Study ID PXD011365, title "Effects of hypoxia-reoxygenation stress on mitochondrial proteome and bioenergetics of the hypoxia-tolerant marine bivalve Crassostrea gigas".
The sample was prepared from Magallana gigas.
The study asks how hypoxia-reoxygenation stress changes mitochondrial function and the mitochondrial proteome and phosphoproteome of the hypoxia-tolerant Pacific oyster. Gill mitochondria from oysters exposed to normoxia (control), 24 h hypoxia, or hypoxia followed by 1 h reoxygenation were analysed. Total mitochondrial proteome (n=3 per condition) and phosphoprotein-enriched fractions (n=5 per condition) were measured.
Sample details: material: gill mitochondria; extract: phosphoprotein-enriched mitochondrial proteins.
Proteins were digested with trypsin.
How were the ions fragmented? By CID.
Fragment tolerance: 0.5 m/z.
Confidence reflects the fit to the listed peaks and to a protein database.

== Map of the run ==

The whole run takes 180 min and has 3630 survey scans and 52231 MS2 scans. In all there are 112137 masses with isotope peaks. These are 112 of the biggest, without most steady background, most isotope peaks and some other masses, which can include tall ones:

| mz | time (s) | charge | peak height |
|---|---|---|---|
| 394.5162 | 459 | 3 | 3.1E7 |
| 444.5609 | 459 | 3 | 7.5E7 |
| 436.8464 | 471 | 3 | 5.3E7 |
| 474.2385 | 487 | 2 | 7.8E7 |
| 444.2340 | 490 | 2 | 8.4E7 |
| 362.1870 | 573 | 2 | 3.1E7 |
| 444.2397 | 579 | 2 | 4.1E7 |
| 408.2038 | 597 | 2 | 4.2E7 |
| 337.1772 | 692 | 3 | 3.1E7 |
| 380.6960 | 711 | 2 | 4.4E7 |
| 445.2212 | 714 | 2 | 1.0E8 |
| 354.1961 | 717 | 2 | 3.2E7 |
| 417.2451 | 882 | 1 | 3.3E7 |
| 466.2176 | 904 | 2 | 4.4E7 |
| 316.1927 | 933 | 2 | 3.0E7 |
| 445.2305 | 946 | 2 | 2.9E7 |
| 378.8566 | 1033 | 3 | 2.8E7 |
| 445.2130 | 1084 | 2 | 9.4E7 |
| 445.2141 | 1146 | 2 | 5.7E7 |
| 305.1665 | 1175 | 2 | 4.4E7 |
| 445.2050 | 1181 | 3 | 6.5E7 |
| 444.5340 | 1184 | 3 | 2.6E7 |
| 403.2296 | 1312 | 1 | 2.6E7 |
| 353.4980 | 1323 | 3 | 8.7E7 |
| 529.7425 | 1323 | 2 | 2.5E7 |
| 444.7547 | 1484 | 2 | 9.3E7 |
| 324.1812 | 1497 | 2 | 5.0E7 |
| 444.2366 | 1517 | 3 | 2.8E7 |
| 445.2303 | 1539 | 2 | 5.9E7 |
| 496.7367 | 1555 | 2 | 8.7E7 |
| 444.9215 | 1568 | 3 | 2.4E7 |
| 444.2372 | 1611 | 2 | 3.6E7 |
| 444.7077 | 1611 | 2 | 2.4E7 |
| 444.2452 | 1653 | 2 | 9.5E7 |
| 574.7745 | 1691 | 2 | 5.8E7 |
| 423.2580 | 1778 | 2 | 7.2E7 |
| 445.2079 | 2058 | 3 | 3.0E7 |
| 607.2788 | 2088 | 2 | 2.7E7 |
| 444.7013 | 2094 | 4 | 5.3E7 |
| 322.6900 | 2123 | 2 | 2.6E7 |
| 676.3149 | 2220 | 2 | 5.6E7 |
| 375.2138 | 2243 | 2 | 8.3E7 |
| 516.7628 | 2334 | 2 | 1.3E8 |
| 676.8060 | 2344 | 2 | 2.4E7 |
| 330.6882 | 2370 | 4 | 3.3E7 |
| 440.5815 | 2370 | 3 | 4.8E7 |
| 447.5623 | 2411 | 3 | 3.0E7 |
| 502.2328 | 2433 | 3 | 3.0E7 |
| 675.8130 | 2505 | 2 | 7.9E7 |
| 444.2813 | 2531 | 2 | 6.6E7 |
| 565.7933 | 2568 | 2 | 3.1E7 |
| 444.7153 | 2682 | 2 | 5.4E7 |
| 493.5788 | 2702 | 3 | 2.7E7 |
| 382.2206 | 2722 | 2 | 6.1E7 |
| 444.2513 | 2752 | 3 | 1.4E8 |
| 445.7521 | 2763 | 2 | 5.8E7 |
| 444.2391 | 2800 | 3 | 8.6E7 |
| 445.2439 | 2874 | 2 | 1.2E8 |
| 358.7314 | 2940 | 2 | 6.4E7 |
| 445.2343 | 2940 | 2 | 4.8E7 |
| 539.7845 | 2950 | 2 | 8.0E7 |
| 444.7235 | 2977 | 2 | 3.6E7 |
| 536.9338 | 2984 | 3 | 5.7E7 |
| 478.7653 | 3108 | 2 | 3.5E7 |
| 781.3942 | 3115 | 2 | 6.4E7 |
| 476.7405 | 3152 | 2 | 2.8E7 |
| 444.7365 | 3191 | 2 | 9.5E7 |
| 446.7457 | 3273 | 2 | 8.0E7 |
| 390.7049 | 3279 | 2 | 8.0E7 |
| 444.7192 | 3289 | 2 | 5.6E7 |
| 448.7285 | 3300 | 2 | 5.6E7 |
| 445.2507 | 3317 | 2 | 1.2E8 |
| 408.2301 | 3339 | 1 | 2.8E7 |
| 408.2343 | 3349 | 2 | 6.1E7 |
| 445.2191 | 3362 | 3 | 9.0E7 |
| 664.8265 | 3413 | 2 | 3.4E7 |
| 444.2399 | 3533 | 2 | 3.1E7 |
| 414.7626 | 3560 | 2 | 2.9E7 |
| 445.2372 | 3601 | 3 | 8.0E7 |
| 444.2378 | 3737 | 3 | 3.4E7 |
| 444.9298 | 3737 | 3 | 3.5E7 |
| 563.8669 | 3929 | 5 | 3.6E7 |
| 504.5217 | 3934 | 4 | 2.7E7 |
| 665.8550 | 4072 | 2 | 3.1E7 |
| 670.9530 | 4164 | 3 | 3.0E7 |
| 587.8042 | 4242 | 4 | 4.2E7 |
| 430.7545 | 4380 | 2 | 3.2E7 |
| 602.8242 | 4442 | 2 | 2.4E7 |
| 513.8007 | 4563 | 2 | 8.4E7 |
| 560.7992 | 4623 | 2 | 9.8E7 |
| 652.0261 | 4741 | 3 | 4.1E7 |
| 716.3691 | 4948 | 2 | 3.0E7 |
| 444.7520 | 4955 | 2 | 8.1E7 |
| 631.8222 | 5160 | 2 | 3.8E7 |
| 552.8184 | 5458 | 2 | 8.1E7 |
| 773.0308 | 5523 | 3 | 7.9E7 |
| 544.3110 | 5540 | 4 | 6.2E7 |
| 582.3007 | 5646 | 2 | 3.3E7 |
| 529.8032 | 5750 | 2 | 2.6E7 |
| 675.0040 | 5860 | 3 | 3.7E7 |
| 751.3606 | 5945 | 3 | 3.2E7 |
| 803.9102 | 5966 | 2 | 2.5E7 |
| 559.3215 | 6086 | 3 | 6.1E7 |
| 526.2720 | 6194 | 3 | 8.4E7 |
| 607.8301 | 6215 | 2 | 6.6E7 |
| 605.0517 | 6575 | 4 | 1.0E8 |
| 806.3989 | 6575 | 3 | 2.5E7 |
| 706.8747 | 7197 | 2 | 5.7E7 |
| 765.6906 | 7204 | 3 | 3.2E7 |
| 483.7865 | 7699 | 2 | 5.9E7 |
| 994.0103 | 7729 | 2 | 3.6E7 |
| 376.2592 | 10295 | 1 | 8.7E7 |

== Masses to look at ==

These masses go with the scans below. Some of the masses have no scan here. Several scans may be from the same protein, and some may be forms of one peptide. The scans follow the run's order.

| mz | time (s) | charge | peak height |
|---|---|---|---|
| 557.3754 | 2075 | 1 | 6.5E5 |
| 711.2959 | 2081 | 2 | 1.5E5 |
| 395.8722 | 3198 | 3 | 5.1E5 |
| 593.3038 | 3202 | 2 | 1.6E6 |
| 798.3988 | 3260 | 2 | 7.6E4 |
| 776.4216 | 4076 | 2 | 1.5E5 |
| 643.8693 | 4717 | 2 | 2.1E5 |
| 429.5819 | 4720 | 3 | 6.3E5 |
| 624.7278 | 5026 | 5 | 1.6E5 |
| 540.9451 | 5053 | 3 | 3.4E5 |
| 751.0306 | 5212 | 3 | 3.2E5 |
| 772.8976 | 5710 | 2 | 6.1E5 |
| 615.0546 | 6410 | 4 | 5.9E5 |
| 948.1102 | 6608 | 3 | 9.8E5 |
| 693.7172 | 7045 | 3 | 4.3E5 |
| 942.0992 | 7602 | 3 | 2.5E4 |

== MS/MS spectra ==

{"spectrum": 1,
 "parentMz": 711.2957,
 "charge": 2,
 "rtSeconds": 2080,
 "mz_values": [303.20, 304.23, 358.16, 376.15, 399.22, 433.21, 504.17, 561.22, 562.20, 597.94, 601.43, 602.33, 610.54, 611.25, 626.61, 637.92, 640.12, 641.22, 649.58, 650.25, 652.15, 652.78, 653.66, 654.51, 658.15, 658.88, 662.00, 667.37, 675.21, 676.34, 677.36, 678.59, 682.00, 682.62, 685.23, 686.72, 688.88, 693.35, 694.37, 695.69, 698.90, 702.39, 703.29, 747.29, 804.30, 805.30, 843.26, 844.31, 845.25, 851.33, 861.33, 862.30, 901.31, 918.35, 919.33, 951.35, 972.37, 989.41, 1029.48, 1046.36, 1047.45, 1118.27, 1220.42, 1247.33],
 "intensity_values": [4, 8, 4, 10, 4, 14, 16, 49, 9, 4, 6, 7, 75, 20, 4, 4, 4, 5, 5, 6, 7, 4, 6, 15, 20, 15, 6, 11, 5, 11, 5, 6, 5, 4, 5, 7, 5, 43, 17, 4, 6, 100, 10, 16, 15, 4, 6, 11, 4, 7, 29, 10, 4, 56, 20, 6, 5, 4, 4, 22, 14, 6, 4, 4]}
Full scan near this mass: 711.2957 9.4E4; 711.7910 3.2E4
Putative peptide: NSC(pam)QGGGWGAEER [probable, 90%]
Source protein: Galectin (A0A8W8I3Y3, Magallana gigas)
Interpreted peaks: 304.23: y2 +ER; 433.21: y3 +E; 561.22: y5 +GA; 747.29: y6 +W; 804.30: y7 +G; 918.35: y9 +GG; 1046.36: y10 +Q; 1220.42: y11 +C(pam); 610.54: y11++; 654.51: y12++ +S; 376.15: b3 +NSC(pam); 675.21: b7; 989.41: b10 +WGA; 1118.27: b11 +E; 1247.33: b12 +E; 1029.48: y10-NH3; 358.16: b3-H2O; 658.15: b7-NH3; 972.37: b10-NH3; 504.17: b4 or y4; 844.31: b8-NH3 or y8-NH3; 861.33: y8 or b8; 702.39: parent-H2O++; 562.20: y5 isotope; 805.30: y7 isotope; 919.33: y9 isotope; 1047.45: y10 isotope

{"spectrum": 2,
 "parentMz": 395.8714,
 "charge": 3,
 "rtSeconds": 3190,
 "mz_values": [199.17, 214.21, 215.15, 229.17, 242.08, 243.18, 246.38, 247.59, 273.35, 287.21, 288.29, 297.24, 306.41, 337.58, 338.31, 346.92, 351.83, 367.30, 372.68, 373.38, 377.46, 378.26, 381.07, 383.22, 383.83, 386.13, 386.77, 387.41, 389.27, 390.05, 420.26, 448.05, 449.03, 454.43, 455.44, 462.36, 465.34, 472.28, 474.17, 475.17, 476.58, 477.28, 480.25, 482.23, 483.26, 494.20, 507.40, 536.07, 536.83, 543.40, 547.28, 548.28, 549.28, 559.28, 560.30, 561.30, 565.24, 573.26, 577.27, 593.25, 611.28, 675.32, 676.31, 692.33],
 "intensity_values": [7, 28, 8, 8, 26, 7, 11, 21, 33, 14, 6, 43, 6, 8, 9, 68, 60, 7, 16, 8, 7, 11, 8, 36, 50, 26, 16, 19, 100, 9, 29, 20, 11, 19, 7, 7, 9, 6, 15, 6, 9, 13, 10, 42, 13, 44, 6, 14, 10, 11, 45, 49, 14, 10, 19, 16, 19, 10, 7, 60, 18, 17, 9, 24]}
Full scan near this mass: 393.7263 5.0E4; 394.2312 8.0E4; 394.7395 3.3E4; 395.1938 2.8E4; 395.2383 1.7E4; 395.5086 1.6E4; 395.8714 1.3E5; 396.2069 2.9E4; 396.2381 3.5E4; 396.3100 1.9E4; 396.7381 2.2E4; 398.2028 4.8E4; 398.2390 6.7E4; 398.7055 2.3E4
Putative peptide: HVEVQVFGDR [probable, 95%]
Source protein: Methylcrotonoyl-CoA carboxylase subunit alpha, mitochondrial (CGI_10023847, K1RSA6, Magallana gigas)
Interpreted peaks: 494.20: y4; 247.59: y4++; 692.33: b6; 346.92: b6++; 420.26: b7++ +F; 297.24: y5++ or b5++; 593.25: y5 or b5

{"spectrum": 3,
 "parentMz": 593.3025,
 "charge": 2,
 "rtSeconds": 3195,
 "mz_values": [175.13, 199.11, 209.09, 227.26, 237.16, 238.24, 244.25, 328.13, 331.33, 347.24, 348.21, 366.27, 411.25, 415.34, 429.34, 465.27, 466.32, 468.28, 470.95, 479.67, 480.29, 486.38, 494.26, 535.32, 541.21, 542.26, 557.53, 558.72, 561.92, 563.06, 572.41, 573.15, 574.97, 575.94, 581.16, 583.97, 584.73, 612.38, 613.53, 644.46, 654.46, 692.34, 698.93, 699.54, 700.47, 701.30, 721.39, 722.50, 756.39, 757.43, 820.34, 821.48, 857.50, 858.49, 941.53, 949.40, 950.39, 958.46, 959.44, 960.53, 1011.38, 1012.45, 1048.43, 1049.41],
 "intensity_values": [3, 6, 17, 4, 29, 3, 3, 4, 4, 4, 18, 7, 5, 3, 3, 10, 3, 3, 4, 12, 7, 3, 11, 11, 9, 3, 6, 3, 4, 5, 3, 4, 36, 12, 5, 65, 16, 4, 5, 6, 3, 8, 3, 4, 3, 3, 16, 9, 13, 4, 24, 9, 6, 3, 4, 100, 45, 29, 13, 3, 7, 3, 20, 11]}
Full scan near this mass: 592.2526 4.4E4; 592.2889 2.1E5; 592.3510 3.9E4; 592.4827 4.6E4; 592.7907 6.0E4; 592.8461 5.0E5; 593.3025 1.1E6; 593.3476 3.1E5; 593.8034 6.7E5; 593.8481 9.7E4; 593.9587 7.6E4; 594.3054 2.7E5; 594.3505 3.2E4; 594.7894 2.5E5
Putative peptide: HVEVQVFGDR [secure, 99%]
Source protein: Methylcrotonoyl-CoA carboxylase subunit alpha, mitochondrial (CGI_10023847, K1RSA6, Magallana gigas)
Interpreted peaks: 175.13: y1 +R; 347.24: y3 +GD; 494.26: y4 +F; 721.39: y6 +QV; 820.34: y7 +V; 949.40: y8 +E; 1048.43: y9 +V; 237.16: b2 +HV; 366.27: b3 +E; 465.27: b4 +V; 692.34: b6 +QV; 1011.38: b9 +FGD; 348.21: b3-H2O; 209.09: a2; 583.97: parent-H2O++; 466.32: b4 isotope; 722.50: y6 isotope; 950.39: y8 isotope; 1012.45: b9 isotope; 1049.41: y9 isotope

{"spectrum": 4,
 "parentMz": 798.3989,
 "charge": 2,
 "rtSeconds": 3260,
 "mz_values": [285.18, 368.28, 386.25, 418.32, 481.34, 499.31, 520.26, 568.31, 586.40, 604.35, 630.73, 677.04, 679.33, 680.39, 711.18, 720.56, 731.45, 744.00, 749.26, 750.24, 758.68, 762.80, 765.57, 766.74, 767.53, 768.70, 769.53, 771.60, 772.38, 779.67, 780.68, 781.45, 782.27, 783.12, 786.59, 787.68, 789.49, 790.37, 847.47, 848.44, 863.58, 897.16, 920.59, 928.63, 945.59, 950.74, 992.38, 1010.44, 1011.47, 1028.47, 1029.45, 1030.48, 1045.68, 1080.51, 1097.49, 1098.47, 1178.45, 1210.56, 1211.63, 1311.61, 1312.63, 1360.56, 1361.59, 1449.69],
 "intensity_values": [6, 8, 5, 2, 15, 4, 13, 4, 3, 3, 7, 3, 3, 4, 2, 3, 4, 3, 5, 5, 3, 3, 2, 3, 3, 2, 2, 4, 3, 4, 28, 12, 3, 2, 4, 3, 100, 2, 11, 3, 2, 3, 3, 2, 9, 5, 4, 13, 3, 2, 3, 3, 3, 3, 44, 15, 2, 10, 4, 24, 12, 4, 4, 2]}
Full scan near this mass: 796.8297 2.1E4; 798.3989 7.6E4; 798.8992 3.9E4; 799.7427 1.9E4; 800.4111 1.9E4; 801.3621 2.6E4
Putative peptide: (cam)-VQTISYNEGETVAK [favoured, 80%] / something unlisted [outside chance, 20%]
Source protein: Methylcrotonoyl-CoA carboxylase subunit alpha, mitochondrial (CGI_10023847, K1RSA6, Magallana gigas), if the peptide is right
Interpreted peaks: 418.32: y4; 604.35: y6 +GE; 847.47: y8 +NE; 1010.44: y9 +Y; 1097.49: y10 +S; 1210.56: y11 +I; 1311.61: y12 +T; 285.18: b2 +(cam)-VQ; 386.25: b3 +T; 499.31: b4 +I; 749.26: b6 +SY; 1178.45: b10; 1449.69: b13 +TVA; 1080.51: y10-NH3; 368.28: b3-H2O; 481.34: b4-H2O; 568.31: b5-H2O; 731.45: b6-H2O; 1360.56: b12-H2O; 1361.59: b12-NH3; 789.49: parent-H2O++; 848.44: y8 isotope; 1011.47: y9 isotope; 1098.47: y10 isotope; 1211.63: y11 isotope; 1312.63: y12 isotope

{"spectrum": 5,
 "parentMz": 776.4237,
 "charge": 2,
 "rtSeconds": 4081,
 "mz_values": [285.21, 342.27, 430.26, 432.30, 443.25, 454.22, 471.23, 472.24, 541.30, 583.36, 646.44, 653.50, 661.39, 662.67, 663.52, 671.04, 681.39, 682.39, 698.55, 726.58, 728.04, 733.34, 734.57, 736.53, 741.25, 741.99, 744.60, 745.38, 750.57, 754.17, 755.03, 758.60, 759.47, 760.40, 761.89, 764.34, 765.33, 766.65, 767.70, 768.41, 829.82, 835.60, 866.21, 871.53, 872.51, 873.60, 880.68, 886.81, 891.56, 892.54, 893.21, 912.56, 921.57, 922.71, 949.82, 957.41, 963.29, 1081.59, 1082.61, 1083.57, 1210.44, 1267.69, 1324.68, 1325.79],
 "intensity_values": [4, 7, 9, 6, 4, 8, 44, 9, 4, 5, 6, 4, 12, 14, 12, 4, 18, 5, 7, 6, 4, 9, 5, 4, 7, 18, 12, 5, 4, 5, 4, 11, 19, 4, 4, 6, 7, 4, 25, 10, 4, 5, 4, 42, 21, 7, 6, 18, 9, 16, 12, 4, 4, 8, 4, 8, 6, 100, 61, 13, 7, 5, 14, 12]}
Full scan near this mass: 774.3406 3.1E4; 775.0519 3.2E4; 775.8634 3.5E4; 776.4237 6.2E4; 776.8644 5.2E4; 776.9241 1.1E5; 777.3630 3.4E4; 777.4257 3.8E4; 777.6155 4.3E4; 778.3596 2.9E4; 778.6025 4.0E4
Putative peptide: (cam)-VAGGEPLPITQGEVK [favoured, 70%] / something unlisted [outside chance, 30%]
Source protein: Methylcrotonoyl-CoA carboxylase subunit alpha, mitochondrial (CGI_10023847, K1RSA6, Magallana gigas), if the peptide is right
Interpreted peaks: 432.30: y4; 661.39: y6 +TQ; 871.53: y8 +PI; 1081.59: y10 +PL; 541.30: y10++; 1267.69: y12 +GE; 1324.68: y13 +G; 698.55: y14++ +A; 285.21: b3 +(cam)-VAG; 342.27: b4 +G; 471.23: b5 +E; 681.39: b7 +PL; 891.56: b9 +PI; 454.22: b5-NH3; 443.25: a5; 767.70: parent-H2O++; 768.41: parent-NH3++; 472.24: b5 isotope; 682.39: b7 isotope; 872.51: y8 isotope; 1082.61: y10 isotope; 1325.79: y13 isotope

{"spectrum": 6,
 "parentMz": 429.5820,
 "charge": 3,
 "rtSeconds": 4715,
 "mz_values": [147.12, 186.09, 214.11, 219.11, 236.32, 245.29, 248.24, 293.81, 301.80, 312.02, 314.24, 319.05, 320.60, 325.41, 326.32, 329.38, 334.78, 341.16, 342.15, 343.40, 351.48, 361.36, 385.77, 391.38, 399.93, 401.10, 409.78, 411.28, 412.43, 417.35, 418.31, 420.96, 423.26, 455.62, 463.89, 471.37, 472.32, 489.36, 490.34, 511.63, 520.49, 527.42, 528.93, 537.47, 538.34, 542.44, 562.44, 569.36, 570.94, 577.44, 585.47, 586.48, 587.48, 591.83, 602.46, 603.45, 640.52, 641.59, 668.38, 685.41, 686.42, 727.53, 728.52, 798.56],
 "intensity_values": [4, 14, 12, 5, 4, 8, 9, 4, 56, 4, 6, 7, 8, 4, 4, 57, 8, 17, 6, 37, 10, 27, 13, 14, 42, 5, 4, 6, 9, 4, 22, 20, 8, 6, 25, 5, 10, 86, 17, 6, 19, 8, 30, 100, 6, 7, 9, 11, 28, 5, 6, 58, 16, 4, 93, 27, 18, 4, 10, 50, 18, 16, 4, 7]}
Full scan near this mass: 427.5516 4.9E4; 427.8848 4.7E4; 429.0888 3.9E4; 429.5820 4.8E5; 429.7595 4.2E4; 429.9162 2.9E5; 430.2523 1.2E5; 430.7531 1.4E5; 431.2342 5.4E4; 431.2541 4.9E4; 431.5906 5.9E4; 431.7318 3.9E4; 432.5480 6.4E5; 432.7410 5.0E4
Putative peptide: NVKDEVLQLTK [secure, 99%]
Source protein: Dipeptidase (A0A8W8M9K6, Magallana gigas)
Interpreted peaks: 147.12: y1 +K; 248.24: y2 +T; 361.36: y3 +L; 489.36: y4 +Q; 245.29: y4++; 602.46: y5 +L; 301.80: y5++; 351.48: y6++ +V; 537.47: y9++ +KDE; 214.11: b2 +NV; 586.48: b5 +KDE; 293.81: b5++; 685.41: b6 +V; 343.40: b6++; 798.56: b7 +L; 399.93: b7++; 463.89: b8++ +Q; 520.49: b9++ +L; 570.94: b10++ +T; 471.37: y4-H2O; 472.32: y4-NH3; 585.47: y5-NH3; 569.36: b5-NH3; 314.24: a3; 490.34: y4 isotope; 587.48: b5 isotope; 603.45: y5 isotope; 686.42: b6 isotope

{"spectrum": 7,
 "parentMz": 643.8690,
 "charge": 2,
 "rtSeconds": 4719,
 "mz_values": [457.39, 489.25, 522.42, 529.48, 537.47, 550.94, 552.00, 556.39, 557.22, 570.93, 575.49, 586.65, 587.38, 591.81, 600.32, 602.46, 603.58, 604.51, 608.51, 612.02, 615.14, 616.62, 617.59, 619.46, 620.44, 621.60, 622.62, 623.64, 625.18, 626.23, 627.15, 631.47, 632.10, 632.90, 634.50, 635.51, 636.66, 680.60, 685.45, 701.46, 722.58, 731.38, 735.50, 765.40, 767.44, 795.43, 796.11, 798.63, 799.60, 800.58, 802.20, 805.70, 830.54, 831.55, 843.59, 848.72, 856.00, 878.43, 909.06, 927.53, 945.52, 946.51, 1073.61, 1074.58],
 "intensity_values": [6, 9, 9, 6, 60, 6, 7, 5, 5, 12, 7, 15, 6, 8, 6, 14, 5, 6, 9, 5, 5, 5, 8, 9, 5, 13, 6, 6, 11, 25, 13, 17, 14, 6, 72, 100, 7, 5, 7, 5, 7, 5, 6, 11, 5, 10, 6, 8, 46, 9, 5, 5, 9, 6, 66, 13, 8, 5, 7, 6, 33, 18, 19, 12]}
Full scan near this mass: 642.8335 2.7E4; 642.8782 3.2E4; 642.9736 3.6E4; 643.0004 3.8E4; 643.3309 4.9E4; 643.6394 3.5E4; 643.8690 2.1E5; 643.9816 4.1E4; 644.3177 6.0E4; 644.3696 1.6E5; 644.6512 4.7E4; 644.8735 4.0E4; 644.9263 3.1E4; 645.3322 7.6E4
Same neutral mass as scan 6, in a different charge state and at about the same time. The peaks in common include scan 6's b6, b10++, y4, y5 and y9++.
Putative peptide: NVKDEVLQLTK [secure, 99%]
Source protein: Dipeptidase (A0A8W8M9K6, Magallana gigas)
Interpreted peaks: 489.25: y4; 602.46: y5 +L; 701.46: y6 +V; 830.54: y7 +E; 945.52: y8 +D; 1073.61: y9 +K; 537.47: y9++; 457.39: b4; 685.45: b6 +EV; 570.93: b10++; 927.53: y8-H2O; 634.50: parent-H2O++; 603.58: y5 isotope; 831.55: y7 isotope; 946.51: y8 isotope; 1074.58: y9 isotope

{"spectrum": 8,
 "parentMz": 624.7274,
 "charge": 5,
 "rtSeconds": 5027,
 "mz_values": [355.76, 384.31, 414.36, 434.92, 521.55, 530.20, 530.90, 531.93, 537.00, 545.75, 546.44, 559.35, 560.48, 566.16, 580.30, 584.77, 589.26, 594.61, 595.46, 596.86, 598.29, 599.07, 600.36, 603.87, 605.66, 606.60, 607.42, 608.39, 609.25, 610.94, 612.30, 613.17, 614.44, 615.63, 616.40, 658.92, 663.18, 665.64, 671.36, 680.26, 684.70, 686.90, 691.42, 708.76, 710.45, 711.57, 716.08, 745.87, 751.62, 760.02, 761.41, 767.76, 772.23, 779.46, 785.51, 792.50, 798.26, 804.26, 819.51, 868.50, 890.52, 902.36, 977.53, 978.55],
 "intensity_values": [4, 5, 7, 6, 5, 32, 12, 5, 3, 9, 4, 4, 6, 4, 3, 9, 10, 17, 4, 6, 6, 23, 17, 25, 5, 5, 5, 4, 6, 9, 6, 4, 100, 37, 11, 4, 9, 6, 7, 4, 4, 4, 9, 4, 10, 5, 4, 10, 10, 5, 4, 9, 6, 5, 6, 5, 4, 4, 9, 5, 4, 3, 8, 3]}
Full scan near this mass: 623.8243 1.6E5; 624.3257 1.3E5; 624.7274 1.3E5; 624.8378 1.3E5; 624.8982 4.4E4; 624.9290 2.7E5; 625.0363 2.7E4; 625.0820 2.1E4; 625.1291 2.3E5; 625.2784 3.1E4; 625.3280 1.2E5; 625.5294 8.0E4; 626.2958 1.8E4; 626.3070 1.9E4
Putative peptide: QIVINGTVPHHEHSFSINLQTGPNINPR [secure, 99%]
Source protein: Galectin (A0A8W8I3Y3, Magallana gigas)
Interpreted peaks: 710.45: y6; 868.50: y8 +TG; 530.20: b10++; 751.62: b20+++; 599.07: b11++ or y16+++; 711.57: y6 isotope

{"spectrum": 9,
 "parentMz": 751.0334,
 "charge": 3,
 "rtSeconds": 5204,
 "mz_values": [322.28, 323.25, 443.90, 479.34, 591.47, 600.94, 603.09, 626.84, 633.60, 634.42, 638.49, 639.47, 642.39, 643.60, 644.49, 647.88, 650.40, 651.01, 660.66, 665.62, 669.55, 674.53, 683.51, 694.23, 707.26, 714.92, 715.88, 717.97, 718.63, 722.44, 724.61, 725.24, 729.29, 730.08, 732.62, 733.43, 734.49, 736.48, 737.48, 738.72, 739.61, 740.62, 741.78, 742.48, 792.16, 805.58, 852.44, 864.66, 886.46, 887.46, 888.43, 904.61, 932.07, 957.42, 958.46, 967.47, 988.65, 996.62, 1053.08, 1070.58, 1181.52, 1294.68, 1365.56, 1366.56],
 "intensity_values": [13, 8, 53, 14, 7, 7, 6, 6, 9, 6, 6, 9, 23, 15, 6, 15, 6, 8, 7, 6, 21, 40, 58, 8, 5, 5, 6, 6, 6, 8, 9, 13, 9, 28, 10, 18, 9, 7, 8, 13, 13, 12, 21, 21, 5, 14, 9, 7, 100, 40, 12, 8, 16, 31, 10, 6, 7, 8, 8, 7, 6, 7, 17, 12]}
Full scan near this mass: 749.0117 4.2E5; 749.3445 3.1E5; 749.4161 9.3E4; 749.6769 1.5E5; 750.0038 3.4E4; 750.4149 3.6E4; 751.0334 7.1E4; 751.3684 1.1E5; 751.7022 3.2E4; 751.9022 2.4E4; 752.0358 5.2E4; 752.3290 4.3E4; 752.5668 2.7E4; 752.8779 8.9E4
Putative peptide: SKDESGFSEDVLAPM(ox)PGVIEK [secure, 99%]
Source protein: Methylcrotonoyl-CoA carboxylase subunit alpha, mitochondrial (CGI_10023847, K1RSA6, Magallana gigas)
Interpreted peaks: 642.39: y6; 886.46: y8 +PM(ox); 443.90: y8++; 957.42: y9 +A; 479.34: y9++; 1070.58: y10 +L; 707.26: y13++ +EDV; 967.47: b9; 1181.52: b11 +DV; 591.47: b11++; 1294.68: b12 +L; 647.88: b12++; 1365.56: b13 +A; 683.51: b13++; 805.58: b15++ +PM(ox); 932.07: b18++ +PGV; 988.65: b19++ +I; 1053.08: b20++ +E; 733.43: b7-H2O; 674.53: b13-H2O++; 734.49: b7-H2O isotope; 887.46: y8 isotope; 958.46: y9 isotope; 1366.56: b13 isotope

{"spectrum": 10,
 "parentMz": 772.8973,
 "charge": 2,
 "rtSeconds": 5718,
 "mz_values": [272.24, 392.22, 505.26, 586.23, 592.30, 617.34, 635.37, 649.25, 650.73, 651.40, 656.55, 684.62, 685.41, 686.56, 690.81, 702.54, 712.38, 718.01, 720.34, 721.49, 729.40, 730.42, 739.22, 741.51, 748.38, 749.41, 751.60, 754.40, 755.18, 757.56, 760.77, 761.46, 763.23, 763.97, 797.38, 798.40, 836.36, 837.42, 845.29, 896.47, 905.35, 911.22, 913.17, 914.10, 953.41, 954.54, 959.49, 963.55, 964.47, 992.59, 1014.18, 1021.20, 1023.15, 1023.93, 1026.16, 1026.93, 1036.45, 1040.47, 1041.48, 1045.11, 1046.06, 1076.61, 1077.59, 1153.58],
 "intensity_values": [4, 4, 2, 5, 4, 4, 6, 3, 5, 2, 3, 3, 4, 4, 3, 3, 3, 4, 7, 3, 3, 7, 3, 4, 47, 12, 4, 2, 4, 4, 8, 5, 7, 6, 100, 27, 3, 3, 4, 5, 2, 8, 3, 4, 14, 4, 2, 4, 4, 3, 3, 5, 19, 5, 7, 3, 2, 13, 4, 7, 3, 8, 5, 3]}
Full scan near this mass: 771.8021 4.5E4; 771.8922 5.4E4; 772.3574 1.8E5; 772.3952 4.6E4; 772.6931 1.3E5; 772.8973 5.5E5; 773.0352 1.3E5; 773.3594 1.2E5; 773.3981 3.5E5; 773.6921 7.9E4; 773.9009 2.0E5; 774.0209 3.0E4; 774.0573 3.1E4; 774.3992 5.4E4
Putative peptide: MIFISGVPNPNAER [secure, 99%]
Source protein: Galectin (A0A8W8I3Y3, Magallana gigas)
Interpreted peaks: 586.23: y5; 797.38: y7 +PN; 896.47: y8 +V; 953.41: y9 +G; 1040.47: y10 +S; 392.22: b3 +MIF; 505.26: b4 +I; 592.30: b5 +S; 649.25: b6 +G; 748.38: b7 +V; 959.49: b9 +PN; 730.42: b7-H2O; 720.34: a7; 749.41: b7 isotope; 798.40: y7 isotope; 954.54: y9 isotope; 1041.48: y10 isotope

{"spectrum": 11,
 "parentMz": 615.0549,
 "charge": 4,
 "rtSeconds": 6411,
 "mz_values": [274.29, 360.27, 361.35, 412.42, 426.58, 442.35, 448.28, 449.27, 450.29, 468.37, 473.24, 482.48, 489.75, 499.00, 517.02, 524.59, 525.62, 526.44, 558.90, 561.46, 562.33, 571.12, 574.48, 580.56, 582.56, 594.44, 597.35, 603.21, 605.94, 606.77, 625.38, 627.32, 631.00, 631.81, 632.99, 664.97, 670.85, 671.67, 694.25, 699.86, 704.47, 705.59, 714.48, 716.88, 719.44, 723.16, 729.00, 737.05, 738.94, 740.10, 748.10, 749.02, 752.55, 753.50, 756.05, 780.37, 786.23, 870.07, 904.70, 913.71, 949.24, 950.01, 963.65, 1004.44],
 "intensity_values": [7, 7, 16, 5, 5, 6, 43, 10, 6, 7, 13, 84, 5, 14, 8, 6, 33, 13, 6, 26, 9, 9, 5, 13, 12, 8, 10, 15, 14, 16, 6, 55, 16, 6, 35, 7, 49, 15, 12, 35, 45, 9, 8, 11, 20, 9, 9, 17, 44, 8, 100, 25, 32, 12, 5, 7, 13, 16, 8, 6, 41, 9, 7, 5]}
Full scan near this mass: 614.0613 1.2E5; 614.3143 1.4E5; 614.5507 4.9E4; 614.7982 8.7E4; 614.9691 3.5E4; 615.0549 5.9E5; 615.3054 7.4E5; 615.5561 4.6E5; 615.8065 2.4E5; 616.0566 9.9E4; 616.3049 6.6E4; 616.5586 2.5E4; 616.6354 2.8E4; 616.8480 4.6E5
Putative peptide: no reliable match

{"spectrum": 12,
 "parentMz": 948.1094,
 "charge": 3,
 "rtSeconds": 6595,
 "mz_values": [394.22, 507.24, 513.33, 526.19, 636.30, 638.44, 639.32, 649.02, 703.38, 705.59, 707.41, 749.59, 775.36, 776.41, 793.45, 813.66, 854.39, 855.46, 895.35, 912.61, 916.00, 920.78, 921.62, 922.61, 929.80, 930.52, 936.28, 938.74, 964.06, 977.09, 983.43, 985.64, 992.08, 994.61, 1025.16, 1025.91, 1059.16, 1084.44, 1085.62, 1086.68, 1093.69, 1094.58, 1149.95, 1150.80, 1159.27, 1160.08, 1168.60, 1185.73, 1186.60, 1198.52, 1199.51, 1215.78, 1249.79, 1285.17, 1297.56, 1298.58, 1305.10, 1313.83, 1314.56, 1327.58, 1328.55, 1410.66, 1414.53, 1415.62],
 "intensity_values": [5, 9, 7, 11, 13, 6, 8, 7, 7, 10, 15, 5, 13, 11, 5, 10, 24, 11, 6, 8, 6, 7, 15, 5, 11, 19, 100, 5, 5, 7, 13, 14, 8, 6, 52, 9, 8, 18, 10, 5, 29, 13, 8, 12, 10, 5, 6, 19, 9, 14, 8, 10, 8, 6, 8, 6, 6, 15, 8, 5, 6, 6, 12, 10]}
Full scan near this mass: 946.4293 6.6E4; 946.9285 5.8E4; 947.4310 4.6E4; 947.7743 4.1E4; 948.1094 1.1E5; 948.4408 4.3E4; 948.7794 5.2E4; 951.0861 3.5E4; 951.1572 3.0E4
Putative peptide: QSGAQAIHPGYGFLSENTEFAELC(cam)SK isolated at M+1 [probable, 90%]
Source protein: Methylcrotonoyl-CoA carboxylase subunit alpha, mitochondrial (CGI_10023847, K1RSA6, Magallana gigas)
Interpreted peaks: 394.22: y3 +C(cam)SK; 507.24: y4 +L; 636.30: y5 +E; 707.41: y6 +A; 854.39: y7 +F; 983.43: y8 +E; 1084.44: y9 +T; 1198.52: y10 +N; 1327.58: y11 +E; 1414.53: y12 +S; 1025.16: y18++; 1093.69: y19++ +H; 1149.95: y20++ +I; 1185.73: y21++ +A; 1249.79: y22++ +Q; 1285.17: y23++ +A; 1313.83: y24++ +G; 793.45: b8; 1314.56: b13; 929.80: b18++; 994.61: b19++ +E; 526.19: b6-NH3; 639.32: b7-NH3; 775.36: b8-H2O; 1297.56: b13-NH3; 1410.66: b14-NH3; 985.64: b19-H2O++; 1059.16: b20-H2O++; 1215.78: b23-H2O++; 855.46: y7 isotope; 1085.62: y9 isotope; 1199.51: y10 isotope; 1298.58: b13-NH3 isotope; 1328.55: y11 isotope; 1415.62: y12 isotope

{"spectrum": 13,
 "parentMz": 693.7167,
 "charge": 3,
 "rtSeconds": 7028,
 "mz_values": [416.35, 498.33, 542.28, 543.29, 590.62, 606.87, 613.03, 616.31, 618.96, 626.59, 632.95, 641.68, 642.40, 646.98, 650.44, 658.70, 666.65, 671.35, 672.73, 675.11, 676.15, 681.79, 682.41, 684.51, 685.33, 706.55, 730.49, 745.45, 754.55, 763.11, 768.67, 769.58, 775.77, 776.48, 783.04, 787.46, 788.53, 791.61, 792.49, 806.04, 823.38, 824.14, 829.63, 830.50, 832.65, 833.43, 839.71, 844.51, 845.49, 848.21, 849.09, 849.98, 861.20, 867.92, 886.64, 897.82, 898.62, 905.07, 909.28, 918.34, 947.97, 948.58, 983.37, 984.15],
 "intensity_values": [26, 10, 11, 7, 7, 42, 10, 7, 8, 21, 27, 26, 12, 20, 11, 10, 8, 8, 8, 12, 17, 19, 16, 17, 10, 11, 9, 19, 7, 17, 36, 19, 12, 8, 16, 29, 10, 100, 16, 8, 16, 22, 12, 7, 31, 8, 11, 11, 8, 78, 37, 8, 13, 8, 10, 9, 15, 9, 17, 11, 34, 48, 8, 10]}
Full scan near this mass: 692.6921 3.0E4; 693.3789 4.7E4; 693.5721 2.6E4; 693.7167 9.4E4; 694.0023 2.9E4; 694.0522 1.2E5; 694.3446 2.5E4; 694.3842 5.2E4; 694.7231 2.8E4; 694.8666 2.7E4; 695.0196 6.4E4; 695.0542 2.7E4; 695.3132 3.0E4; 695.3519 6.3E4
Putative peptide: IASLIGLEGGHMIGNSLGALR [secure, 99%]
Source protein: Dipeptidase (A0A8W8M9K6, Magallana gigas)
Interpreted peaks: 416.35: y4; 616.31: y6 +SL; 730.49: y7 +N; 787.46: y8 +G; 706.55: y14++; 763.11: y15++ +L; 791.61: y16++ +G; 848.21: y17++ +I; 947.97: y19++ +SL; 498.33: b5; 590.62: b12++; 646.98: b13++ +I; 832.65: b17++; 861.20: b18++ +G; 788.53: y8 isotope

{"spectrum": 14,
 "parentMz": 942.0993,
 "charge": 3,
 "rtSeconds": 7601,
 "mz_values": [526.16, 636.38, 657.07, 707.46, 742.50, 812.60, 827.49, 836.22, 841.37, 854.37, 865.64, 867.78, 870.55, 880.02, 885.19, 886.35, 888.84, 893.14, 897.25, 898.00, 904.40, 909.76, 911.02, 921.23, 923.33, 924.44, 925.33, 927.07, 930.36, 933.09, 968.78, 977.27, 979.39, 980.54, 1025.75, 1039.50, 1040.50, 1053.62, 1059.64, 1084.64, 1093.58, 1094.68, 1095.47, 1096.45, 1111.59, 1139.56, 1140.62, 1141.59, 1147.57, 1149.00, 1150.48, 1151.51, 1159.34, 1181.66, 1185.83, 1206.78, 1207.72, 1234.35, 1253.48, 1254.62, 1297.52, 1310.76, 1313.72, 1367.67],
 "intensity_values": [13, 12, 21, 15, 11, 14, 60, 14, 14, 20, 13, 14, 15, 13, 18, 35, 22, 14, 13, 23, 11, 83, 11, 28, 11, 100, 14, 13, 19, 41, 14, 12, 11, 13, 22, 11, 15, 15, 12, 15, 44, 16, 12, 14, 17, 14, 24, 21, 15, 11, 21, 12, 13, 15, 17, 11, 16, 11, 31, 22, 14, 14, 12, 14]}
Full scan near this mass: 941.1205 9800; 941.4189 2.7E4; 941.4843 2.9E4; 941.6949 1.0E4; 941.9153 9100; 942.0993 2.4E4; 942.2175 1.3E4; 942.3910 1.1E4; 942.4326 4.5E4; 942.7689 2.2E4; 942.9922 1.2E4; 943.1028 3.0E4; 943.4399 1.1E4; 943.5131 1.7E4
Putative peptide: (pyro)-QSGAQAIHPGYGFLSENTEFAELC(cam)SK [secure, 99%]
Source protein: Methylcrotonoyl-CoA carboxylase subunit alpha, mitochondrial (CGI_10023847, K1RSA6, Magallana gigas)
Interpreted peaks: 636.38: y5; 707.46: y6 +A; 854.37: y7 +F; 1185.83: y21++; 1313.72: y24++ +GAQ; 526.16: b6; 930.36: b10; 1297.52: b13 +YGF; 1059.64: b20++; 1084.64: y9 or y19-H2O++; 1093.58: y19++ or b11

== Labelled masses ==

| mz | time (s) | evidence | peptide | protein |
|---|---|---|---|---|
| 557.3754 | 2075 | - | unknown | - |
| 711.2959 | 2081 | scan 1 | NSC(pam)QGGGWGAEER | Galectin (A0A8W8I3Y3) |
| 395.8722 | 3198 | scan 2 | HVEVQVFGDR | Methylcrotonoyl-CoA carboxylase subunit alpha, mitochondrial (K1RSA6) |
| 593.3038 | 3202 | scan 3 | HVEVQVFGDR | Methylcrotonoyl-CoA carboxylase subunit alpha, mitochondrial (K1RSA6) |
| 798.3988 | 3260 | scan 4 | (cam)-VQTISYNEGETVAK (uncertain) | Methylcrotonoyl-CoA carboxylase subunit alpha, mitochondrial (K1RSA6), if the peptide is right |
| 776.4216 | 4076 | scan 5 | (cam)-VAGGEPLPITQGEVK (uncertain) | Methylcrotonoyl-CoA carboxylase subunit alpha, mitochondrial (K1RSA6), if the peptide is right |
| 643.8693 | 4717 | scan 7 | NVKDEVLQLTK | Dipeptidase (A0A8W8M9K6) |
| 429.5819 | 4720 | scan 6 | NVKDEVLQLTK | Dipeptidase (A0A8W8M9K6) |
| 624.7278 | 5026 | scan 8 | QIVINGTVPHHEHSFSINLQTGPNINPR | Galectin (A0A8W8I3Y3) |
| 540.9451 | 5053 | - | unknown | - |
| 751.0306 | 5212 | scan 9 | SKDESGFSEDVLAPM(ox)PGVIEK | Methylcrotonoyl-CoA carboxylase subunit alpha, mitochondrial (K1RSA6) |
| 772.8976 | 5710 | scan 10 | MIFISGVPNPNAER | Galectin (A0A8W8I3Y3) |
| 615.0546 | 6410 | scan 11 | unknown | - |
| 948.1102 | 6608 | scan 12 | QSGAQAIHPGYGFLSENTEFAELC(cam)SK isolated at M+1 | Methylcrotonoyl-CoA carboxylase subunit alpha, mitochondrial (K1RSA6) |
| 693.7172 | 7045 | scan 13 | IASLIGLEGGHMIGNSLGALR | Dipeptidase (A0A8W8M9K6) |
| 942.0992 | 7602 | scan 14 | (pyro)-QSGAQAIHPGYGFLSENTEFAELC(cam)SK | Methylcrotonoyl-CoA carboxylase subunit alpha, mitochondrial (K1RSA6) |

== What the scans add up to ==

- Scans 1, 8 and 10: 3 peptides of Galectin (A0A8W8I3Y3, Magallana gigas). These scans cover residues 20-47, 213-226 and 261-273 of its 381 residues.
- Scans 2, 3, 9, 12 and 14: 3 peptides of Methylcrotonoyl-CoA carboxylase subunit alpha, mitochondrial (CGI_10023847, K1RSA6, Magallana gigas). These scans cover residues 860-885, 996-1005 and 1379-1399 of its 1467 residues. Scans 4 and 5 may belong here too.
- Scans 6, 7 and 13: 2 peptides of Dipeptidase (A0A8W8M9K6, Magallana gigas). These scans cover residues 209-229 and 321-331 of its 460 residues.